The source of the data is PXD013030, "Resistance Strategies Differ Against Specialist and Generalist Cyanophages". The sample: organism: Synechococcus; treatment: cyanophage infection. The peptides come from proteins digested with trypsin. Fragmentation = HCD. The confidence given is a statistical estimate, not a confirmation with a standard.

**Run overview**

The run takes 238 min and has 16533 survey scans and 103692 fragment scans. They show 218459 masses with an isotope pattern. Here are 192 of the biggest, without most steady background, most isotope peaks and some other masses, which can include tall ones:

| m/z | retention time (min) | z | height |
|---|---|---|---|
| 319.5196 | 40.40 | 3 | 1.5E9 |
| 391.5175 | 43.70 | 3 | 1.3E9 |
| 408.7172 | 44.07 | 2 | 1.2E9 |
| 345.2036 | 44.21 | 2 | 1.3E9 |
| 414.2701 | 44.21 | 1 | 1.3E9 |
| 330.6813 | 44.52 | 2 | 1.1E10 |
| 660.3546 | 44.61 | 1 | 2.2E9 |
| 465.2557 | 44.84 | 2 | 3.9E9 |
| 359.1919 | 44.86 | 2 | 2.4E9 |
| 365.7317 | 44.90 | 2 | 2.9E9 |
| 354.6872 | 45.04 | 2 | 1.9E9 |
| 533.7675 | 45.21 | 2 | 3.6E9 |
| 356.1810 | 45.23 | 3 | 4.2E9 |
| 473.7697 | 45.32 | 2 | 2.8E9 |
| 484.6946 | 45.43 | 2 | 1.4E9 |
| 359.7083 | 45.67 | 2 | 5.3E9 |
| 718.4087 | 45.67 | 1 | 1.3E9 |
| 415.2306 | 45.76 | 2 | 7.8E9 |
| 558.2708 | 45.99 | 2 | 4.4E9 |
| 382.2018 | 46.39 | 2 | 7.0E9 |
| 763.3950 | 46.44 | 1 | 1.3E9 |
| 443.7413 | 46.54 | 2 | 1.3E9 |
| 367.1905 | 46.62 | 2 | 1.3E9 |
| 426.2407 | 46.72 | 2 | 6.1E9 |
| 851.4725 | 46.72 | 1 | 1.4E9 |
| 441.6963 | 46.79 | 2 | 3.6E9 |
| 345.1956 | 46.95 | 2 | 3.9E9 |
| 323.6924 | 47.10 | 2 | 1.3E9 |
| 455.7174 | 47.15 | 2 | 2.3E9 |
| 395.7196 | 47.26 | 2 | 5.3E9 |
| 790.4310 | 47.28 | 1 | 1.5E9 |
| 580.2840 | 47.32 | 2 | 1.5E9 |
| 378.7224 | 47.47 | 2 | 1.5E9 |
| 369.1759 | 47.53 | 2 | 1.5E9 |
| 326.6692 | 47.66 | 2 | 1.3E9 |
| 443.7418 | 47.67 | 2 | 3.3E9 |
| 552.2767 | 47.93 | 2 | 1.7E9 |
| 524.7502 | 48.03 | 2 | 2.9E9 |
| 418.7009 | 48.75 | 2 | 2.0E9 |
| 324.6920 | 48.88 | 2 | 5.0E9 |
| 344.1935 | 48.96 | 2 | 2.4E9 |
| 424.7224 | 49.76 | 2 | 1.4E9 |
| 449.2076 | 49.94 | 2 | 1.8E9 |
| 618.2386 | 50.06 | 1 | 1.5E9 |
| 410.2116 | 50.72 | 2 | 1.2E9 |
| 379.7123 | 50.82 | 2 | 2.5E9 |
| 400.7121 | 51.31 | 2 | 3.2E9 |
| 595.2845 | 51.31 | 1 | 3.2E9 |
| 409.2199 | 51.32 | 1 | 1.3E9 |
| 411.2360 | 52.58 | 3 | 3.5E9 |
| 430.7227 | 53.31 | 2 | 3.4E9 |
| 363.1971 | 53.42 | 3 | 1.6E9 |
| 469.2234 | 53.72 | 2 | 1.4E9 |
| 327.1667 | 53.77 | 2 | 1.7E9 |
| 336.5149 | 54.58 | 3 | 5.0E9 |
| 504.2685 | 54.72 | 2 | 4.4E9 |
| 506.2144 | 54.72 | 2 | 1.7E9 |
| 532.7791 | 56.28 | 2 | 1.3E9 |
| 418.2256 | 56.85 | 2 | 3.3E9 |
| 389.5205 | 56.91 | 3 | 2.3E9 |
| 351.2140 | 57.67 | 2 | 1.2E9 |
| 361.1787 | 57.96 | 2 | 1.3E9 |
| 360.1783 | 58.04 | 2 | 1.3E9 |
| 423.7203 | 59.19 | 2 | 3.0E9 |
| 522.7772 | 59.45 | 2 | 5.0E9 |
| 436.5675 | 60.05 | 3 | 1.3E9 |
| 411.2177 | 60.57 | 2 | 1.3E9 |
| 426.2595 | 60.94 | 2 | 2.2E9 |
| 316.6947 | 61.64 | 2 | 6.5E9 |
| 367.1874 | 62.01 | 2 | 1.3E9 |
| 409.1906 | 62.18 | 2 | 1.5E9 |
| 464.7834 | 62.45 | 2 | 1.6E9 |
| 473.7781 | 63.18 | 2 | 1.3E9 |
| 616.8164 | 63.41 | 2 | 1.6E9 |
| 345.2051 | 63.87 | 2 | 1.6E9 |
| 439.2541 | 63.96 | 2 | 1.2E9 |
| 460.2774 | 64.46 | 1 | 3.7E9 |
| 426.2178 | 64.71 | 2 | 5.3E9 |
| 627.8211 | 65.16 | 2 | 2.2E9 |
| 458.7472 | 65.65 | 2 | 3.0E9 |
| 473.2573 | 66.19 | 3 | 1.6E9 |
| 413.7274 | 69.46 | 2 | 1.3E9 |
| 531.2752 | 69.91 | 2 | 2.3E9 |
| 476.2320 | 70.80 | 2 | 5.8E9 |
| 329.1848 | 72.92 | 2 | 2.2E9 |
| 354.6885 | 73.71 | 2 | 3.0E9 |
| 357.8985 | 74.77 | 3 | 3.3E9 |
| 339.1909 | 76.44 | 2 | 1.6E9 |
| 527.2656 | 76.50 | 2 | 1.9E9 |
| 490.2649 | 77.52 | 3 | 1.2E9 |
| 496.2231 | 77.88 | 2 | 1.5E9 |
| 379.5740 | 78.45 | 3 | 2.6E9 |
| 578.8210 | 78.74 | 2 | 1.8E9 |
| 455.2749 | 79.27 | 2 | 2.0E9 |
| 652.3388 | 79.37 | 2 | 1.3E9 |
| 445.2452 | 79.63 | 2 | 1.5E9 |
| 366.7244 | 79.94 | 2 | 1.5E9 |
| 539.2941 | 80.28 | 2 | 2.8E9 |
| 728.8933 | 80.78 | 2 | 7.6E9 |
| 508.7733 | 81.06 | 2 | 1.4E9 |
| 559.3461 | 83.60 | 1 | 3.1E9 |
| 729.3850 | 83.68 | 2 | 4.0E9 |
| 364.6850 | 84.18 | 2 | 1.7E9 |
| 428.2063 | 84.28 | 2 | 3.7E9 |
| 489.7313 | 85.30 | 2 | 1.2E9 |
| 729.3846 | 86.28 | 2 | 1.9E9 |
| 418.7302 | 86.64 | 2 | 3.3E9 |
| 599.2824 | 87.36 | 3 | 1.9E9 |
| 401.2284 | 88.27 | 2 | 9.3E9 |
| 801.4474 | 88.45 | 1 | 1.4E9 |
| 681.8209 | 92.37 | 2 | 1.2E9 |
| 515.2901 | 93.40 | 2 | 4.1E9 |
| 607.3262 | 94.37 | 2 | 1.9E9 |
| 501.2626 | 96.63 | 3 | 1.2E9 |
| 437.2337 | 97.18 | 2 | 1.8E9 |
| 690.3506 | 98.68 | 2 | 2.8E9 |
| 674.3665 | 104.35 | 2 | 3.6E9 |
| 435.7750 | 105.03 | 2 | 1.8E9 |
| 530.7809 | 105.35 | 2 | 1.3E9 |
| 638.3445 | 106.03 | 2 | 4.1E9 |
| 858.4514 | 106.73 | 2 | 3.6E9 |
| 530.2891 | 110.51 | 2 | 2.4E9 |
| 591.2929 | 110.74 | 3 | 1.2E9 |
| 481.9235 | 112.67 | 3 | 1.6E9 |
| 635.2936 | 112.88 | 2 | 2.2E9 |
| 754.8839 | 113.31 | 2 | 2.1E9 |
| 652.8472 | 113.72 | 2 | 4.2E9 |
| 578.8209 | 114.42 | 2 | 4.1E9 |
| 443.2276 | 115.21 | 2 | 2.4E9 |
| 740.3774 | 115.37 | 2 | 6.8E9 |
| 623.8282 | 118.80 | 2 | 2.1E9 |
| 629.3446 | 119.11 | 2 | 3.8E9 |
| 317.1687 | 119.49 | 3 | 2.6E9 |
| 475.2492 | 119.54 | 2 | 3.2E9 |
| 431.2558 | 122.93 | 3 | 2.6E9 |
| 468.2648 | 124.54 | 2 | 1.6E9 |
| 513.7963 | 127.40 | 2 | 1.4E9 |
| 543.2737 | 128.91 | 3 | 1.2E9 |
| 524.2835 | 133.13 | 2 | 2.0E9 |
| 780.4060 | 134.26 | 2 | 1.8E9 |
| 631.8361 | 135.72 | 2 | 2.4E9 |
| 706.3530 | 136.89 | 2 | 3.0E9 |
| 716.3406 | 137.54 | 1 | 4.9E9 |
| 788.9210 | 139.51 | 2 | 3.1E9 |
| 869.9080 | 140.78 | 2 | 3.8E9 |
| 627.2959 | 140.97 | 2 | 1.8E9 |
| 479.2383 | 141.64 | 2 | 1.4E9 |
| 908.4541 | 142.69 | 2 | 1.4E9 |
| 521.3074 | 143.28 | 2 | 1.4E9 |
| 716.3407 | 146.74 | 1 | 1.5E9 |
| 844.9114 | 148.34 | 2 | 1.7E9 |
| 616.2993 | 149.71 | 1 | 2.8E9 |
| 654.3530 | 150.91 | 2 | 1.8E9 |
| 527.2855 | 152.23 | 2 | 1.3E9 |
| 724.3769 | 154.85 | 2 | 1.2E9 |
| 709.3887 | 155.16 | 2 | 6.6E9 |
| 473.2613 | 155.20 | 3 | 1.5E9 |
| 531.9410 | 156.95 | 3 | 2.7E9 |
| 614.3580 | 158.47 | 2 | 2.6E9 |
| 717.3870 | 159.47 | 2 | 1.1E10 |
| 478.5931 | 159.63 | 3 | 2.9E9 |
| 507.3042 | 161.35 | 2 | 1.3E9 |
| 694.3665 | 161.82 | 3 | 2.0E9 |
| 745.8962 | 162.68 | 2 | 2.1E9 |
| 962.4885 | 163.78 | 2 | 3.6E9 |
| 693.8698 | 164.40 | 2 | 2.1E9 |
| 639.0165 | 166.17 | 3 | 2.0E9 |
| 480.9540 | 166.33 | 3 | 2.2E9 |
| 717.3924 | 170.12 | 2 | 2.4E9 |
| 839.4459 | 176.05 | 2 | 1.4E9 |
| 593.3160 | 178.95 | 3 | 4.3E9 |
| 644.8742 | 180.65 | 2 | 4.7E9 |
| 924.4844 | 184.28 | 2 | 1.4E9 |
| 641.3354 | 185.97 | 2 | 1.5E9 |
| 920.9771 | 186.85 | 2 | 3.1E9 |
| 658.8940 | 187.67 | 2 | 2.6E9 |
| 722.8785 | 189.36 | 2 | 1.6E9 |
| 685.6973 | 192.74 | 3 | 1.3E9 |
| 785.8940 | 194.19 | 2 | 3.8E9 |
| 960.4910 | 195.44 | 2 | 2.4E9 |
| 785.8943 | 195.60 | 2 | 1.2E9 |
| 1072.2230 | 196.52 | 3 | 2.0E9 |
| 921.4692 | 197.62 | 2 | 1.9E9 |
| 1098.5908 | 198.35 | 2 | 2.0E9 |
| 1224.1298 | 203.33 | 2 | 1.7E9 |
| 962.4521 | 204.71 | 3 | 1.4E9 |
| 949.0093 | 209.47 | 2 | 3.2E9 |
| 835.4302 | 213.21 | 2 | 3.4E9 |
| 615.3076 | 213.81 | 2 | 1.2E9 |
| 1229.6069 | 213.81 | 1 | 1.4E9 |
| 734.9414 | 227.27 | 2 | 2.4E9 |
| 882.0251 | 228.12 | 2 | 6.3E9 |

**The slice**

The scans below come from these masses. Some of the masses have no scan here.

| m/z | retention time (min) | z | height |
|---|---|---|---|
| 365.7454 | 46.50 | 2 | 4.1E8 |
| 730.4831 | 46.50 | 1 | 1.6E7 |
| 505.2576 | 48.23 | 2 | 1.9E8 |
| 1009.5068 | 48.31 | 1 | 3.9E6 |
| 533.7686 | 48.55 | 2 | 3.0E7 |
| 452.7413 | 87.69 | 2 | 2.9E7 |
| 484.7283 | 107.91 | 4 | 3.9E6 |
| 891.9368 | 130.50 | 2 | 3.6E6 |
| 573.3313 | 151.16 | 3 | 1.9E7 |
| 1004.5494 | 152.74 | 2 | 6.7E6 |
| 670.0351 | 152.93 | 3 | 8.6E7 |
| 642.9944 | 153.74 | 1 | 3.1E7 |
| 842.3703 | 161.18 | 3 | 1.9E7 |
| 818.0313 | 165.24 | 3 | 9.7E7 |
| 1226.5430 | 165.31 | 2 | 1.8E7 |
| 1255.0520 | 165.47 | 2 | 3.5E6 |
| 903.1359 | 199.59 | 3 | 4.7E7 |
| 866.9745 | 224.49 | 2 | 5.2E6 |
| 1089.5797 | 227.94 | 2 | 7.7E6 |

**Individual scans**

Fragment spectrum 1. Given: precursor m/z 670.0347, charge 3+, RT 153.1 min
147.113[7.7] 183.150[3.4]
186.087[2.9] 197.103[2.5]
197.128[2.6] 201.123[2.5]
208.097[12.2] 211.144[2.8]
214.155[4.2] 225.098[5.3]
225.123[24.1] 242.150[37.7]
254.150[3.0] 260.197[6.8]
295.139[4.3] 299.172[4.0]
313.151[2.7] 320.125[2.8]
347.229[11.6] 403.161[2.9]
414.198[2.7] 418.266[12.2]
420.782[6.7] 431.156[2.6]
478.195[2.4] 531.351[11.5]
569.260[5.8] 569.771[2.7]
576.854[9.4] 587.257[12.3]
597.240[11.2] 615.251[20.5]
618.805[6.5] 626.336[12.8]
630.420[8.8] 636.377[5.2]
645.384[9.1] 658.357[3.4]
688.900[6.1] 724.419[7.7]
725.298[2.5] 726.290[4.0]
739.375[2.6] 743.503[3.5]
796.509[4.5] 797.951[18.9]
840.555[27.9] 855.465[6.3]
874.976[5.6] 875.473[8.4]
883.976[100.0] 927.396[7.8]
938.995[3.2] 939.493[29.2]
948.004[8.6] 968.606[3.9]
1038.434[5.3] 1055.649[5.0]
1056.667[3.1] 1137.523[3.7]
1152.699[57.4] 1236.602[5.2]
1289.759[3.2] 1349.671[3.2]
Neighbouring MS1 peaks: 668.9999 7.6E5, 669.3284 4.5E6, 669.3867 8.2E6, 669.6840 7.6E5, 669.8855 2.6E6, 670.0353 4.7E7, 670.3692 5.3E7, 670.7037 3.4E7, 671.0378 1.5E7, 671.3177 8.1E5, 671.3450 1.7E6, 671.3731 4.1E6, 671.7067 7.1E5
Peak labels: 147.113 (y1), 260.197 (y2), 347.229 (y3), 418.266 (y4), 531.351 (y5), 630.420 (y6), 743.503 (y7), 840.555 (y8), 420.782 (y8²⁺), 968.606 (y9), 1055.649 (y10), 1152.699 (y11), 576.854 (y11²⁺), 1289.759 (y12), 645.384 (y12²⁺), 688.900 (y13²⁺), 724.419 (y14²⁺), 797.951 (y15²⁺), 855.465 (y16²⁺), 883.976 (y17²⁺), 948.004 (y18²⁺), 242.150 (b2), 299.172 (b3), 414.198 (b4), 739.375 (b14²⁺), 201.123 (y4-NH3²⁺), 636.377 (y12-H2O²⁺), 874.976 (y17-H2O²⁺), 938.995 (y18-H2O²⁺), 939.493 (y18-NH3²⁺), 225.123 (b2-NH3), 214.155 (a2), 183.150 (internal-PL-CO), 186.087 (internal-QG), 197.103 (internal-SH-CO), 211.144 (internal-PL), 225.098 (internal-SH), 295.139 (internal-PSQ-H2O), 313.151 (internal-PSQ), 320.125 (internal-GDF), 875.473 (y17-H2O²⁺+i)
Suggested sequence: LQGDFASHPSQPLVIASLK (confidence 0.99)

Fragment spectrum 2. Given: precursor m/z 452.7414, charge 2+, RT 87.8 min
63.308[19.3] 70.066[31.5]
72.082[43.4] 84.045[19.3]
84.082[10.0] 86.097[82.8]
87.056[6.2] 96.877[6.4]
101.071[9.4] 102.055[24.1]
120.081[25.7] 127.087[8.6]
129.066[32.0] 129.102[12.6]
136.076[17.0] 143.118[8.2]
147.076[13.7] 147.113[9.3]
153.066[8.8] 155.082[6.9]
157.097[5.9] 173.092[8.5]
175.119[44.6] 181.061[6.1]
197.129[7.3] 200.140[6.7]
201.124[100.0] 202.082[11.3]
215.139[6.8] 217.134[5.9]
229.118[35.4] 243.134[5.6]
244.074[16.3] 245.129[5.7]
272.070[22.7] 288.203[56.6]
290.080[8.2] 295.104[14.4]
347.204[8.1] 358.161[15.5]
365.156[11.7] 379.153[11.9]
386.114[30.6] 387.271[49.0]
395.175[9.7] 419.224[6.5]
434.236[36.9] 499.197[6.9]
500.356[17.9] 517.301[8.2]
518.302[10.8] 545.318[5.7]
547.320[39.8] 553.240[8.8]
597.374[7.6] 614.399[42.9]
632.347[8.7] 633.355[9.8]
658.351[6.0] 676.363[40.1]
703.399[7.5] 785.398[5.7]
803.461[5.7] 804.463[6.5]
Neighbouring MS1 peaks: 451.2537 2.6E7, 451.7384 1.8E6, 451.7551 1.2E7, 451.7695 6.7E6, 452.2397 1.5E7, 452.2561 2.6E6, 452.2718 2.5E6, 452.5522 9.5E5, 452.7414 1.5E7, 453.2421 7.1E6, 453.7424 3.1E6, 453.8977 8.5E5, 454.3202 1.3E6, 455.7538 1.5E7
Peak labels: 175.119 (y1), 347.204 (y3), 434.236 (y4), 547.320 (y5), 676.363 (y6), 229.118 (b2), 358.161 (b3), 658.351 (y6-H2O), 201.124 (a2), 84.045 (imm E-H2O), 86.097 (imm L/I), 102.055 (imm E)
Suggested sequence: DLEISTAR (confidence 0.99)

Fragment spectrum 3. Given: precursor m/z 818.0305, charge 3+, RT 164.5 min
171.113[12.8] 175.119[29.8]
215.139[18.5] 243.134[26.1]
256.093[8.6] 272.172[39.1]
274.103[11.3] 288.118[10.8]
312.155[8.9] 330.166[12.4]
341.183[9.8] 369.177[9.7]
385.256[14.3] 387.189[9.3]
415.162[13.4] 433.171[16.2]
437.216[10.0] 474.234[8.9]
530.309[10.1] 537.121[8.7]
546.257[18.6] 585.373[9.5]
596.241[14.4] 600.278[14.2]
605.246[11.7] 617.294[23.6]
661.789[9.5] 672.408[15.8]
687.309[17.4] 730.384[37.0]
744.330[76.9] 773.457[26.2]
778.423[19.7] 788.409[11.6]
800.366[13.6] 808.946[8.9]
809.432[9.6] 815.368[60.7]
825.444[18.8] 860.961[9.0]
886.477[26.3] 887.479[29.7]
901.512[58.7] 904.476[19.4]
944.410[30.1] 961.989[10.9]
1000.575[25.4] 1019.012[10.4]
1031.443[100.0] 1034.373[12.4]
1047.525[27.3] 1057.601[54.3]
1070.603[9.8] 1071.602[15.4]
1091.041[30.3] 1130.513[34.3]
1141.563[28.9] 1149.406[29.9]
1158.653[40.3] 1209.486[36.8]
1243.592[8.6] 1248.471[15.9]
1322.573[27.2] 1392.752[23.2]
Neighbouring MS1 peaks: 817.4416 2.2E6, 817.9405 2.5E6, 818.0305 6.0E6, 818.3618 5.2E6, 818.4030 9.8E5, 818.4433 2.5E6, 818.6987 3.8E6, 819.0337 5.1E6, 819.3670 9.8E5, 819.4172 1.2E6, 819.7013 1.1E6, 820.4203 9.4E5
Peak labels: 175.119 (y1), 437.216 (y3), 600.278 (y4), 687.309 (y5), 744.330 (y6), 815.368 (y7), 944.410 (y8), 1031.443 (y9), 1130.513 (y10), 1243.592 (y11), 1209.486 (b11), 605.246 (b11²⁺), 1322.573 (b12), 661.789 (b12²⁺), 596.241 (b11-H2O²⁺), 288.118 (internal-SEA), 387.189 (internal-VSEA)
Suggested sequence: KMETTQGDC[Carbamidomethyl]SALVSEAGSYFDR (confidence 0.90)

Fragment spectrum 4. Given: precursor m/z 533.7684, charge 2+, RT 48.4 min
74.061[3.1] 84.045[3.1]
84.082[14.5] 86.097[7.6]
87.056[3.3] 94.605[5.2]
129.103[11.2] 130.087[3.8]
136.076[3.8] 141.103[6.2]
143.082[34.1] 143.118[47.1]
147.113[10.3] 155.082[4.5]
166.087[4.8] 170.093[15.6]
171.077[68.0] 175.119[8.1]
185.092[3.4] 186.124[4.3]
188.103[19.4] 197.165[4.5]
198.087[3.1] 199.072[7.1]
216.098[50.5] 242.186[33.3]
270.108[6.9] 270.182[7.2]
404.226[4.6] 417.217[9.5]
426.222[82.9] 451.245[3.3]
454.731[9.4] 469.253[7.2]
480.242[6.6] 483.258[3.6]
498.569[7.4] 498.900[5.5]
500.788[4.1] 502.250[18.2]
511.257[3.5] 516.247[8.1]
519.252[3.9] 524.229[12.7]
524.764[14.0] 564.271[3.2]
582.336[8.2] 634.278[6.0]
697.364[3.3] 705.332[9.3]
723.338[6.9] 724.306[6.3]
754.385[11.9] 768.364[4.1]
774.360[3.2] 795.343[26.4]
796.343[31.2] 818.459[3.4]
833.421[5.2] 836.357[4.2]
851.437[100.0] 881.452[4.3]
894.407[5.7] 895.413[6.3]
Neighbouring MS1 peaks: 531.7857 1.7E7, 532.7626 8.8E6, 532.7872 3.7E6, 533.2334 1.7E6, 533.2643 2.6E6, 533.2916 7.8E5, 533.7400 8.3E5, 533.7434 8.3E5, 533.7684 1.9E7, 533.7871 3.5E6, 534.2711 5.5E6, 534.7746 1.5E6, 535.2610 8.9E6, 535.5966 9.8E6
Peak labels: none
Suggested sequence: no peptide assigned

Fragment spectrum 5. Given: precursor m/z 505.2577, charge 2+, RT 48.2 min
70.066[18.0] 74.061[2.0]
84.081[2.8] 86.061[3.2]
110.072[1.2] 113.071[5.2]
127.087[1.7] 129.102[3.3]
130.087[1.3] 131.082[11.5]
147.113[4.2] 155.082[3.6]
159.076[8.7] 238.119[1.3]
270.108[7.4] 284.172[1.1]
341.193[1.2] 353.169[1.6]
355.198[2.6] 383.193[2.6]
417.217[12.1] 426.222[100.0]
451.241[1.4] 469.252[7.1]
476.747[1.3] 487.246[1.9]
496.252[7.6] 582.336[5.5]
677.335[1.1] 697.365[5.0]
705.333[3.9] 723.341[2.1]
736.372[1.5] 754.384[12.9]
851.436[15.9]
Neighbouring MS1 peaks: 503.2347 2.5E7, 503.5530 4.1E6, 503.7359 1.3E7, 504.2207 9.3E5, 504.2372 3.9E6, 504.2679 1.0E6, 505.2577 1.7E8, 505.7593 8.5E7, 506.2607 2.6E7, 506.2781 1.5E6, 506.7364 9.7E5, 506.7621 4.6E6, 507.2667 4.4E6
Peak labels: 147.113 (y1), 284.172 (y2), 341.193 (y3), 469.252 (y5), 582.336 (y6), 697.365 (y7), 754.384 (y8), 851.436 (y9), 426.222 (y9²⁺), 476.747 (y10²⁺), 159.076 (b2), 129.102 (y1-H2O), 130.087 (y1-NH3), 736.372 (y8-H2O), 417.217 (y9-H2O²⁺), 238.119 (b3-H2O), 131.082 (a2), 496.252 (parent-H2O²⁺), 127.087 (internal-PG-CO), 155.082 (internal-PG), 270.108 (internal-PGD), 383.193 (internal-PGDL), 70.066 (imm P), 74.061 (imm T), 84.081 (imm K-NH3), 110.072 (imm H)
Suggested sequence: GTPGDLGAGHK (confidence 0.99)

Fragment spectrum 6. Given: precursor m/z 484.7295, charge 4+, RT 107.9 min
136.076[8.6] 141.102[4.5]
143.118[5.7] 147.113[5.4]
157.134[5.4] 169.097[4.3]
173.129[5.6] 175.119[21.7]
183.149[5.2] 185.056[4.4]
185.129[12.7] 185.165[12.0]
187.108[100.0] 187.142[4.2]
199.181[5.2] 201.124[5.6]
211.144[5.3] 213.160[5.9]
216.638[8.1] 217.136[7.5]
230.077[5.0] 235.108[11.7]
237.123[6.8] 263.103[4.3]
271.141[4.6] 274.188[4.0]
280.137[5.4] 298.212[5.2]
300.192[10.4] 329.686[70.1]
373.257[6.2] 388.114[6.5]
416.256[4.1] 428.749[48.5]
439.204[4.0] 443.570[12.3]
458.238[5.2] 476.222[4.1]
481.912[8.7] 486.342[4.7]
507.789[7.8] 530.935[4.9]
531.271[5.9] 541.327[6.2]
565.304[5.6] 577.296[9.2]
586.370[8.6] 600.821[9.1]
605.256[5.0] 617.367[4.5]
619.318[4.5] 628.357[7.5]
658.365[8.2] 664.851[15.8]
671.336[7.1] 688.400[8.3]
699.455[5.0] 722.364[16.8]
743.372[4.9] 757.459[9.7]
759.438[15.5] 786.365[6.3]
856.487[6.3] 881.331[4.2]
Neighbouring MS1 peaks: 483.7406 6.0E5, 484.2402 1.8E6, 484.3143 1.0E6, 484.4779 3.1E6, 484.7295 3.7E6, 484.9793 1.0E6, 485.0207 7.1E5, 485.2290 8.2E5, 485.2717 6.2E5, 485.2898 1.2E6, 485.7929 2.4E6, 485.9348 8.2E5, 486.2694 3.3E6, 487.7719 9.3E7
Peak labels: 175.119 (y1), 216.638 (y3²⁺), 658.365 (y5), 329.686 (y5²⁺), 507.789 (y8²⁺), 565.304 (y9²⁺), 600.821 (y10²⁺), 664.851 (y12²⁺), 443.570 (y12³⁺), 722.364 (y13²⁺), 481.912 (y13³⁺), 530.935 (y14³⁺), 230.077 (b2), 531.271 (y14³⁺+i)
Suggested sequence: NDDFDGAADKLDPETRR selected as M+1 (confidence 0.99)

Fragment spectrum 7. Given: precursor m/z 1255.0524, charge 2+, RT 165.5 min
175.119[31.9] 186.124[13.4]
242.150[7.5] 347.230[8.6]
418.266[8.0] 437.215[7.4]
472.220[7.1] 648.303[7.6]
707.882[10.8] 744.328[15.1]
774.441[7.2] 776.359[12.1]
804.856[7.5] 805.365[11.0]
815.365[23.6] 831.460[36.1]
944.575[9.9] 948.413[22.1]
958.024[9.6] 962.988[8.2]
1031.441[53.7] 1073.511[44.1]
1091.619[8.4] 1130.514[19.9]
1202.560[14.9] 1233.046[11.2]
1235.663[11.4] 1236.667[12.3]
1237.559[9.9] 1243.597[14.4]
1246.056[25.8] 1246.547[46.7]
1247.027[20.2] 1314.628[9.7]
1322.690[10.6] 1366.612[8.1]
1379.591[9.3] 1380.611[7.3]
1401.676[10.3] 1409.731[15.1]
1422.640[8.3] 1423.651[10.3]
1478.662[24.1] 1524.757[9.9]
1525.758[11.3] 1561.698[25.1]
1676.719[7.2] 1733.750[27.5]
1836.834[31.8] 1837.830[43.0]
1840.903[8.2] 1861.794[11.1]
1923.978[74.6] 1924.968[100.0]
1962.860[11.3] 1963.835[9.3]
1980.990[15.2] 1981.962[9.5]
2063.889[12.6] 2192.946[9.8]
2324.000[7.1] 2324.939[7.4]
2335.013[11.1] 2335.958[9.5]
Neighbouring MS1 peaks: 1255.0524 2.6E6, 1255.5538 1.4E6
Compared with scan 3, this peptide measures about 57.02 Da heavier. Shared peaks include that scan's y1, y3, y6, y7, y9, y10 and y11. Moved by the same mass: that scan's b12 to 1379.591.
Peak labels: 175.119 (y1), 437.215 (y3), 744.328 (y6), 815.365 (y7), 1031.441 (y9), 1130.514 (y10), 1243.597 (y11), 1314.628 (y12), 1401.676 (y13), 1561.698 (y14), 1676.719 (y15), 1733.750 (y16), 1861.794 (y17), 1962.860 (y18), 2063.889 (y19), 2192.946 (y20), 2324.000 (y21), 648.303 (b5), 776.359 (b6), 948.413 (b8), 1379.591 (b12), 1478.662 (b13), 2335.013 (b21), 1246.056 (parent-H2O²⁺), 1246.547 (parent-NH3²⁺)
Suggested sequence: K[Carbamidomethyl]METTQGDC[Carbamidomethyl]SALVSEAGSYFDR (confidence 0.55); else [Carbamidomethyl]-KMETTQGDC[Carbamidomethyl]SALVSEAGSYFDR (confidence 0.30)

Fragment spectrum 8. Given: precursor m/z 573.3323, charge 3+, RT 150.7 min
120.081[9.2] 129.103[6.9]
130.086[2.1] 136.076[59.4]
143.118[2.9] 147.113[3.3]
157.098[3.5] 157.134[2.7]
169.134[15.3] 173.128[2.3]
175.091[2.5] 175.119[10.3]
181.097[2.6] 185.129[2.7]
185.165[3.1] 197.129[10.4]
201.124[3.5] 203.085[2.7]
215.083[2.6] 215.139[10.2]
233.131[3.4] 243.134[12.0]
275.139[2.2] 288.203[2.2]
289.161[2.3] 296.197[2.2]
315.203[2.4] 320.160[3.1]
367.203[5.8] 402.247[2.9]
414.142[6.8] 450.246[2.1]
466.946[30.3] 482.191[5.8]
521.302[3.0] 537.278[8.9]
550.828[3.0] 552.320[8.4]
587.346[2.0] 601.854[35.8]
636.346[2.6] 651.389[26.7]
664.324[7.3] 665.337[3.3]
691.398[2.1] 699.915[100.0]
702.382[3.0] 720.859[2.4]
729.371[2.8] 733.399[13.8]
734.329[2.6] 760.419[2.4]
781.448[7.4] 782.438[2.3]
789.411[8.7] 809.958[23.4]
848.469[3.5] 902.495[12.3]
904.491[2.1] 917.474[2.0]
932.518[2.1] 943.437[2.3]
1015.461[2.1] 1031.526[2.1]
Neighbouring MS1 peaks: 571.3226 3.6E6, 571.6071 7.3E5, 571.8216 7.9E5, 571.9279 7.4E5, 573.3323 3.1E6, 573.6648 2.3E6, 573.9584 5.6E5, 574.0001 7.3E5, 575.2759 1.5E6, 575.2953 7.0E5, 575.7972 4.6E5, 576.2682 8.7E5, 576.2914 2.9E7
Peak labels: 175.119 (y1), 289.161 (y3), 402.247 (y4), 848.469 (y8), 552.320 (y10²⁺), 601.854 (y11²⁺), 651.389 (y12²⁺), 699.915 (y13²⁺), 466.946 (y13³⁺), 781.448 (y14²⁺), 521.302 (y14³⁺), 809.958 (y15²⁺), 157.098 (b2), 320.160 (b3), 733.399 (y7-H2O), 367.203 (y7-H2O²⁺), 691.398 (y13-NH3²⁺), 129.103 (a2), 169.134 (internal-PV-CO), 197.129 (internal-PV), 296.197 (internal-PVV), 136.076 (imm Y)
Suggested sequence: VGYPVVVRPSYVLGGR (confidence 0.99)

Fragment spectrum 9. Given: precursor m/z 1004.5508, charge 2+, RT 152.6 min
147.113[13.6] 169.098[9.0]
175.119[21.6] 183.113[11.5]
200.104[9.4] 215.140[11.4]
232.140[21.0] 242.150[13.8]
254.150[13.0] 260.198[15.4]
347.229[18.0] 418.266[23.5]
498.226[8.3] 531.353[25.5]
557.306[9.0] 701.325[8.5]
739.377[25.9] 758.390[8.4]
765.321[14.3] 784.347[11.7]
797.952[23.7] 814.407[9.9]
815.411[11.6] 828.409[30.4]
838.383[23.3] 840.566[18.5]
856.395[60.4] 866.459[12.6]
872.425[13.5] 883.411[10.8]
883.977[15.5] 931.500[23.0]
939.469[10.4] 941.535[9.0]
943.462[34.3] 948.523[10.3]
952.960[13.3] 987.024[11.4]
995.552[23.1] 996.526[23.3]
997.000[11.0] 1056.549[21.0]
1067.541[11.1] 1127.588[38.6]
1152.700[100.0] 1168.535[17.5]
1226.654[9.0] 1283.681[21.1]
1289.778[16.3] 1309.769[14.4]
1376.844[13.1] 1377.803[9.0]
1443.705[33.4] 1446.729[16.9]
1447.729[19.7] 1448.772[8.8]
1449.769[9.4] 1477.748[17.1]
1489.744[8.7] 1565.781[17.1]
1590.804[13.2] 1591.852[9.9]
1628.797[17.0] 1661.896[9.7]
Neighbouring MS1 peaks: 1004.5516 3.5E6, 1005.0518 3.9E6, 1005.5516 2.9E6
The same neutral mass as scan 1, in a different charge state. Recurring here: scan 1's y1, y2, y3, y4, y5, y11, y15²⁺ and y17²⁺.
Peak labels: 147.113 (y1), 260.198 (y2), 347.229 (y3), 418.266 (y4), 531.353 (y5), 1152.700 (y11), 797.952 (y15²⁺), 883.977 (y17²⁺), 242.150 (b2), 856.395 (b8), 1168.535 (b11), 1477.748 (b14), 739.377 (b14²⁺), 931.500 (b18²⁺), 701.325 (b7-H2O), 838.383 (b8-H2O), 995.552 (parent-H2O²⁺)
Suggested sequence: LQGDFASHPSQPLVIASLK (confidence 0.99)

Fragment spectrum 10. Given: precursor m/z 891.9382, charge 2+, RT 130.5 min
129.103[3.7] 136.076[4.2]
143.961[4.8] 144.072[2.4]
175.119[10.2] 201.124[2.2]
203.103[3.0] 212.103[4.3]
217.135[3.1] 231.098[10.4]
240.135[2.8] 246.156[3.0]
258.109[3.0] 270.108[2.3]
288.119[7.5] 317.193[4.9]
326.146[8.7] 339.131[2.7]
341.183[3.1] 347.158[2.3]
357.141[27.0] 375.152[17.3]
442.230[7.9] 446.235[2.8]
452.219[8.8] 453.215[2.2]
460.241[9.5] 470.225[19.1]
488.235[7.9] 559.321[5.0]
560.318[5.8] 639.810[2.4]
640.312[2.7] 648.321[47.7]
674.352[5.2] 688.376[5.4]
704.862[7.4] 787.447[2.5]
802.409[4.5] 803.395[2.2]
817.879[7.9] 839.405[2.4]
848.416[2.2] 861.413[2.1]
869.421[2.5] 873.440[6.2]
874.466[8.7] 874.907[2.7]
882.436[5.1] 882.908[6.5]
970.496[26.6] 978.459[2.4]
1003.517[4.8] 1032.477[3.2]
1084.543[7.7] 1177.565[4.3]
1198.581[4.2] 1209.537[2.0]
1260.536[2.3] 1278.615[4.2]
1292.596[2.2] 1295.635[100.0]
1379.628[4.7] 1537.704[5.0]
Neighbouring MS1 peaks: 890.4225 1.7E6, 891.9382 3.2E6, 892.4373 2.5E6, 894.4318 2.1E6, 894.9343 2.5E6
Peak labels: 175.119 (y1), 246.156 (y2), 317.193 (y3), 446.235 (y4), 559.321 (y5), 674.352 (y6), 802.409 (y7), 873.440 (y8), 970.496 (y9), 1084.543 (y10), 1198.581 (y11), 1295.635 (y12), 648.321 (y12²⁺), 704.862 (y13²⁺), 231.098 (b2), 288.119 (b3), 375.152 (b4), 488.235 (b5), 1537.704 (b15), 1278.615 (y12-NH3), 639.810 (y12-NH3²⁺), 270.108 (b3-H2O), 357.141 (b4-H2O), 470.225 (b5-H2O), 203.103 (a2), 347.158 (a4), 460.241 (a5), 201.124 (internal-SI), 212.103 (internal-PN), 326.146 (internal-PNN), 640.312 (y12-NH3²⁺+i)
Suggested sequence: TEGSIPNNPAQDLEAAR (confidence 0.99)

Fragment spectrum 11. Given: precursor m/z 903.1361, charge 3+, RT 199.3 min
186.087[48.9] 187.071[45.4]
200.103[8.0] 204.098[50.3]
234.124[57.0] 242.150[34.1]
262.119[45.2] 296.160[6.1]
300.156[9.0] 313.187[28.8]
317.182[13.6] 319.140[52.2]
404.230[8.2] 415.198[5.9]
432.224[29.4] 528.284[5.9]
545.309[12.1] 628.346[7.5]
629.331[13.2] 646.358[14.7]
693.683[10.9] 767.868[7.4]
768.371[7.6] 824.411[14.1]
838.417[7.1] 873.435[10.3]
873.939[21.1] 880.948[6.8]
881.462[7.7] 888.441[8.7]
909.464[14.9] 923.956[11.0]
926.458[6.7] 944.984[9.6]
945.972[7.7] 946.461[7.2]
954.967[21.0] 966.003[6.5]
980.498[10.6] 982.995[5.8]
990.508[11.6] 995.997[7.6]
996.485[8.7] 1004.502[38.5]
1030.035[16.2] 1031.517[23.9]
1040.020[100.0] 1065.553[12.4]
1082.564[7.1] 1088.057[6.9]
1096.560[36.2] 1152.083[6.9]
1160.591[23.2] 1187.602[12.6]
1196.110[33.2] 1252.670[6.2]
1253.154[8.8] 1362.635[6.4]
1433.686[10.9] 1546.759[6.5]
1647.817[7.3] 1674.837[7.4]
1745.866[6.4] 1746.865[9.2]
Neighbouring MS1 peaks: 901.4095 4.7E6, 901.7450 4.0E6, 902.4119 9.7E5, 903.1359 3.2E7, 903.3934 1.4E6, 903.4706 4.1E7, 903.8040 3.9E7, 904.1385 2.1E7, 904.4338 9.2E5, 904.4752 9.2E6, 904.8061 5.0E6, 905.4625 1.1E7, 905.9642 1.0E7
Peak labels: 204.098 (y2), 317.182 (y3), 982.995 (y18²⁺), 1031.517 (y19²⁺), 262.119 (b2), 319.140 (b3), 432.224 (b4), 545.309 (b5), 646.358 (b6), 926.458 (b16²⁺), 954.967 (b17²⁺), 1004.502 (b18²⁺), 1040.020 (b19²⁺), 1096.560 (b20²⁺), 1160.591 (b21²⁺), 1196.110 (b22²⁺), 186.087 (y2-H2O), 187.071 (y2-NH3), 300.156 (y3-NH3), 415.198 (b4-NH3), 528.284 (b5-NH3), 628.346 (b6-H2O), 629.331 (b6-NH3), 946.461 (b17-NH3²⁺), 1088.057 (b20-NH3²⁺), 1152.083 (b21-NH3²⁺), 1187.602 (b22-NH3²⁺), 234.124 (a2), 404.230 (a4), 200.103 (internal-QA), 242.150 (internal-LQ), 313.187 (internal-ALQ)
Suggested sequence: NFGLLTPIEQHHAETYGVALQALQG (confidence 0.99)

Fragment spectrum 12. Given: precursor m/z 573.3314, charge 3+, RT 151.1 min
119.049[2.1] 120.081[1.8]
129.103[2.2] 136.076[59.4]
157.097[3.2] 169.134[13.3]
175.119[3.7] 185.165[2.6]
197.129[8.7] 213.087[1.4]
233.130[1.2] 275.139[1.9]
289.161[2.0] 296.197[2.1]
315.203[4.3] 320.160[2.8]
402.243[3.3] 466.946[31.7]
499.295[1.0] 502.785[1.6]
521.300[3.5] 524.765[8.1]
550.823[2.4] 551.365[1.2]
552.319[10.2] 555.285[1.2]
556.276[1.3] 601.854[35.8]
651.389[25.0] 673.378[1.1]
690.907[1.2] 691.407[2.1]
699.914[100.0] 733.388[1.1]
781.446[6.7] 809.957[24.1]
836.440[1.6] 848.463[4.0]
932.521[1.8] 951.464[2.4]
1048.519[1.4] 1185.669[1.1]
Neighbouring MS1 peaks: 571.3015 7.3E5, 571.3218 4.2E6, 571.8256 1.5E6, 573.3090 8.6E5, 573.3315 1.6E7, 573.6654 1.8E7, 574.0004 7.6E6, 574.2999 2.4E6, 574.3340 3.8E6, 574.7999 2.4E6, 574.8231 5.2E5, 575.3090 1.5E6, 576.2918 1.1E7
Same precursor as scan 8 and at about the same time. The peaks in common include that scan's y10²⁺, y11²⁺, y12²⁺, y13²⁺, y13³⁺, y14²⁺, y14³⁺ and y15²⁺.
Peak labels: 175.119 (y1), 289.161 (y3), 402.243 (y4), 848.463 (y8), 502.785 (y9²⁺), 552.319 (y10²⁺), 601.854 (y11²⁺), 651.389 (y12²⁺), 699.914 (y13²⁺), 466.946 (y13³⁺), 781.446 (y14²⁺), 521.300 (y14³⁺), 809.957 (y15²⁺), 157.097 (b2), 320.160 (b3), 1185.669 (y11-NH3), 690.907 (y13-H2O²⁺), 691.407 (y13-NH3²⁺), 129.103 (a2), 169.134 (internal-PV-CO), 197.129 (internal-PV), 296.197 (internal-PVV), 551.365 (internal-PVVVR), 136.076 (imm Y)
Suggested sequence: VGYPVVVRPSYVLGGR (confidence 0.99)

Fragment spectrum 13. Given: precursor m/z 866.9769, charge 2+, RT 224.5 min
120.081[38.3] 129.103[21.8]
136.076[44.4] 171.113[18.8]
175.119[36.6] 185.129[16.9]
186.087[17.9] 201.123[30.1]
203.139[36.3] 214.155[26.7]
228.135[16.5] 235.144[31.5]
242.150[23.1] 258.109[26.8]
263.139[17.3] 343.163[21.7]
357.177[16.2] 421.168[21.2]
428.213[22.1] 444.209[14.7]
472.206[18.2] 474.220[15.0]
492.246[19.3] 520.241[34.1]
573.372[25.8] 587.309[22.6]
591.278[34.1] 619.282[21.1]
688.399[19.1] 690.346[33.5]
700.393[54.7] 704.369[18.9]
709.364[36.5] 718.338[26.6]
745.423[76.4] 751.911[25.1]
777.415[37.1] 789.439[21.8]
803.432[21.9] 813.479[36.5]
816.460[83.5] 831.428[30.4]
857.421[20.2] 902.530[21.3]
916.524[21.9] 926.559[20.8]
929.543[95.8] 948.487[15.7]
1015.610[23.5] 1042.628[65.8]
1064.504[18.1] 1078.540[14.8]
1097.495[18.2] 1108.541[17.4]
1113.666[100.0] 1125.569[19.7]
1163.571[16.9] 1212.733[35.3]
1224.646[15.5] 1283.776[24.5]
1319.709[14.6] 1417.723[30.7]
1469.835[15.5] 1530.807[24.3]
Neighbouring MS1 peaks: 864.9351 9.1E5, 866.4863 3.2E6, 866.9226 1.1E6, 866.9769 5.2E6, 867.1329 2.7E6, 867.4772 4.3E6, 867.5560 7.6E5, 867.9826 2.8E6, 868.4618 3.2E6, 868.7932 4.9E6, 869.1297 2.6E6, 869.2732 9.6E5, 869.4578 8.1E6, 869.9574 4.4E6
Peak labels: 203.139 (y2), 688.399 (y6), 789.439 (y7), 902.530 (y8), 1015.610 (y9), 171.113 (b2), 228.135 (b3), 343.163 (b4), 472.206 (b5), 619.282 (b6), 718.338 (b7), 831.428 (b8), 1417.723 (b13), 709.364 (b13²⁺), 1530.807 (b14), 185.129 (y2-H2O), 444.209 (a5), 591.278 (a6), 690.346 (a7), 803.432 (a8), 474.220 (internal-TEKD), 120.081 (imm F)
Suggested sequence: LGGDEFVLLTEKDILA (confidence 0.99)

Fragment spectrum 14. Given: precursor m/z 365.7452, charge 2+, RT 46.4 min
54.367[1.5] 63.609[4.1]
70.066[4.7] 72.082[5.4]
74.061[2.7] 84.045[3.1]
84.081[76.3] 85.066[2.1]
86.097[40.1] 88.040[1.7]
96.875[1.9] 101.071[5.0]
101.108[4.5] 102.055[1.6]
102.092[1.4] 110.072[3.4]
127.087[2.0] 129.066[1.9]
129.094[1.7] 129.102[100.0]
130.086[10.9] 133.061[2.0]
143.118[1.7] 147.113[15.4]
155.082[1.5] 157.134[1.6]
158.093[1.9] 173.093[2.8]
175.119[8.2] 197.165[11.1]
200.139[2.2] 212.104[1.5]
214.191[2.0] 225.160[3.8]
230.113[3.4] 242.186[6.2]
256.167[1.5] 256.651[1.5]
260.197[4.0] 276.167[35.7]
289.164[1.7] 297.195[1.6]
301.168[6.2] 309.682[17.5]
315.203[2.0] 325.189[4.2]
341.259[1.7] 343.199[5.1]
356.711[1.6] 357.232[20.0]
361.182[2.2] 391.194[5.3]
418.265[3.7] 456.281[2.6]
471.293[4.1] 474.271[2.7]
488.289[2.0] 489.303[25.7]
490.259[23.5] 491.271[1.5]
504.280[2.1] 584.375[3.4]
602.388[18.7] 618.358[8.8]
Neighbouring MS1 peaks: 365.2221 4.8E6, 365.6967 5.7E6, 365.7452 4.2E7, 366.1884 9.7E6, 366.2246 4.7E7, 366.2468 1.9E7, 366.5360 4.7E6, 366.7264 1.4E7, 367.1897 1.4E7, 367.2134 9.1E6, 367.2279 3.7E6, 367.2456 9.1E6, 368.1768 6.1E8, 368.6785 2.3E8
Peak labels: 147.113 (y1), 260.197 (y2), 418.265 (y4), 489.303 (y5), 602.388 (y6), 242.186 (b2), 471.293 (b5), 584.375 (b6), 129.102 (y1-H2O), 130.086 (y1-NH3), 225.160 (b2-NH3), 101.108 (a1), 214.191 (a2), 357.232 (parent-NH3²⁺), 212.104 (internal-AGT-H2O), 230.113 (internal-AGT), 343.199 (internal-IAGT), 74.061 (imm T), 84.081 (imm K-NH3), 86.097 (imm L/I)
Suggested sequence: KIAGTLK (confidence 0.99)

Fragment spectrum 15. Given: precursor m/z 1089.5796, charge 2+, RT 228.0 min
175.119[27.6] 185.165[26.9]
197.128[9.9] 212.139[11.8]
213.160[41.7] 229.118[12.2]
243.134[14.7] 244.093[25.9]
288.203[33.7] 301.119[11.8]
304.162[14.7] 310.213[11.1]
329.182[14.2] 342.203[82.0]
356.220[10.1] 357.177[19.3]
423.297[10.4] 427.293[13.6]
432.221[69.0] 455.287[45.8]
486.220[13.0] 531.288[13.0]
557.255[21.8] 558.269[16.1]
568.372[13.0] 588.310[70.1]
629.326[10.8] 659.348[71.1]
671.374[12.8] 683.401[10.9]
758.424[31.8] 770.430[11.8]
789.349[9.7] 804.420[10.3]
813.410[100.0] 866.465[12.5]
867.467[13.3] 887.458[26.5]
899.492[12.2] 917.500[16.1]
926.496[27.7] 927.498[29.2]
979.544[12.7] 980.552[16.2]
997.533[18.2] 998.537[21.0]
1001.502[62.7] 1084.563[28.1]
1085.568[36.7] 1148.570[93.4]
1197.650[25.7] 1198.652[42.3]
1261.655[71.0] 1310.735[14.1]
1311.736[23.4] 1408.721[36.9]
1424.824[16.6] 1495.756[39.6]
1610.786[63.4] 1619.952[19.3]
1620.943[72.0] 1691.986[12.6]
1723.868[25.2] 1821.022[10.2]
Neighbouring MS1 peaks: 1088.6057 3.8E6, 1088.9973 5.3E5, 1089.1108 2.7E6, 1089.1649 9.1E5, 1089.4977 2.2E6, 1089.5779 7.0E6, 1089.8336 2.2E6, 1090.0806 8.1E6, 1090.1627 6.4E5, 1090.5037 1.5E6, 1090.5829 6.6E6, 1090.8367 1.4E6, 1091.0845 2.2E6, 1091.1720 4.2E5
Peak labels: 175.119 (y1), 304.162 (y2), 432.221 (y3), 531.288 (y4), 588.310 (y5), 659.348 (y6), 887.458 (y8), 1001.502 (y9), 1148.570 (y10), 1261.655 (y11), 1408.721 (y12), 1495.756 (y13), 1610.786 (y14), 1723.868 (y15), 213.160 (b2), 342.203 (b3), 455.287 (b4), 568.372 (b5), 683.401 (b6), 770.430 (b7), 917.500 (b8), 899.492 (b8-H2O), 185.165 (a2), 427.293 (a4), 229.118 (internal-VE), 243.134 (internal-EL), 356.220 (internal-ELL)
Suggested sequence: LVELLDSFLFNEVAGVQER (confidence 0.99)
Further peaks fit a co-eluting peptide: DAGIEAPVLILSALPSPEDLR, 2+, precursor 1088.60. Ions: 244.093 (b3), 288.203 (y2), 357.177 (b4), 486.220 (b5), 557.255 (b6), 629.326 (y5), 813.410 (y7), 866.465 (b9), 926.496 (y8), 979.544 (b10), 997.533 (y9), 1084.563 (y10), 1197.650 (y11), 1310.735 (y12)

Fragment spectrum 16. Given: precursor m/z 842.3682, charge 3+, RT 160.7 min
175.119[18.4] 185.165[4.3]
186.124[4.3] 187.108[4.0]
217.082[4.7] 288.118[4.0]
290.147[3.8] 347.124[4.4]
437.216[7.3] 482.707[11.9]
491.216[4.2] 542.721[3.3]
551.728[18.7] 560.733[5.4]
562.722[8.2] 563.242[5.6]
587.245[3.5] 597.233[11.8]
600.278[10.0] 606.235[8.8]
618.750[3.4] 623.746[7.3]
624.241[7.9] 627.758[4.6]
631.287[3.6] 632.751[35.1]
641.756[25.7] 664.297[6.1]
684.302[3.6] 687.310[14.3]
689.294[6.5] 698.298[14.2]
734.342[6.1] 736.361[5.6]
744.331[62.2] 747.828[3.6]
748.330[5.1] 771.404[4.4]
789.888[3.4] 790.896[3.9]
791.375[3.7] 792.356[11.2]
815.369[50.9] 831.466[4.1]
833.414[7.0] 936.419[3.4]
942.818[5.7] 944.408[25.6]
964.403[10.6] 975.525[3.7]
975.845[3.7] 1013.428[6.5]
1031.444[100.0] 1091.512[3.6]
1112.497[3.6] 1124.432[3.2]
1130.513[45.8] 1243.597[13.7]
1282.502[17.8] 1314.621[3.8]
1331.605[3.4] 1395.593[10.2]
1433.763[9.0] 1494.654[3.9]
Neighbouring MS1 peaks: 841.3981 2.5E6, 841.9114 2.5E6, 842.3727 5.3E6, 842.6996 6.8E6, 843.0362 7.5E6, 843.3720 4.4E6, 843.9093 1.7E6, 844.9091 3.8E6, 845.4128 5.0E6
Relative to scan 3, the neutral mass is about 73.01 Da heavier. Shared peaks include scan 3's y4, y5, y6, y7, y8, y9, y10 and y11. Moved by the same mass, divided by the ion's charge: that scan's b11 to 1282.502, b11²⁺ to 641.756, b12 to 1395.593, b12²⁺ to 698.298.
Peak labels: 175.119 (y1), 290.147 (y2), 437.216 (y3), 600.278 (y4), 687.310 (y5), 744.331 (y6), 815.369 (y7), 944.408 (y8), 1031.444 (y9), 1130.513 (y10), 1243.597 (y11), 664.297 (b5), 792.356 (b6), 964.403 (b8), 482.707 (b8²⁺), 1124.432 (b9), 562.722 (b9²⁺), 606.235 (b10²⁺), 1282.502 (b11), 641.756 (b11²⁺), 1395.593 (b12), 698.298 (b12²⁺), 1494.654 (b13), 747.828 (b13²⁺), 1013.428 (y9-H2O), 1112.497 (y10-H2O), 597.233 (b10-H2O²⁺), 632.751 (b11-H2O²⁺), 689.294 (b12-H2O²⁺), 187.108 (internal-VS), 217.082 (internal-SE), 288.118 (internal-SEA), 748.330 (b13²⁺+i)
Suggested sequence: K[Carbamidomethyl]M[Oxidation]ETTQGDC[Carbamidomethyl]SALVSEAGSYFDR (confidence 0.55); else [Carbamidomethyl]-KM[Oxidation]ETTQGDC[Carbamidomethyl]SALVSEAGSYFDR (confidence 0.30)

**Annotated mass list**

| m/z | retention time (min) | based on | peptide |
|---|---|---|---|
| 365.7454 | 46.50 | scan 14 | KIAGTLK |
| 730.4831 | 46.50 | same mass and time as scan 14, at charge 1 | KIAGTLK |
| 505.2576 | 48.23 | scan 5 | GTPGDLGAGHK |
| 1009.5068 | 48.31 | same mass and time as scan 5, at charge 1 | GTPGDLGAGHK |
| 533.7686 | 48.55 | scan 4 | not assigned |
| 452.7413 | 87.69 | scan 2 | DLEISTAR |
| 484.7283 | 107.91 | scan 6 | NDDFDGAADKLDPETRR selected as M+1 |
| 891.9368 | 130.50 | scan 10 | TEGSIPNNPAQDLEAAR |
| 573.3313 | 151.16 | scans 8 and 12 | VGYPVVVRPSYVLGGR |
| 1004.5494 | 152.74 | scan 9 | LQGDFASHPSQPLVIASLK |
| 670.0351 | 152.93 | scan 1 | LQGDFASHPSQPLVIASLK |
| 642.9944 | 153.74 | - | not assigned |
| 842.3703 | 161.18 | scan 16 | K[Carbamidomethyl]M[Oxidation]ETTQGDC[Carbamidomethyl]SALVSEAGSYFDR (site uncertain) |
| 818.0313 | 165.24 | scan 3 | KMETTQGDC[Carbamidomethyl]SALVSEAGSYFDR |
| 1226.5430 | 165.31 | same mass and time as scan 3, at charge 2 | KMETTQGDC[Carbamidomethyl]SALVSEAGSYFDR |
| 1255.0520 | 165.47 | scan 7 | K[Carbamidomethyl]METTQGDC[Carbamidomethyl]SALVSEAGSYFDR (site uncertain) |
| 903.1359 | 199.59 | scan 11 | NFGLLTPIEQHHAETYGVALQALQG |
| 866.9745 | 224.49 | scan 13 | LGGDEFVLLTEKDILA |
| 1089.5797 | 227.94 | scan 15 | LVELLDSFLFNEVAGVQER |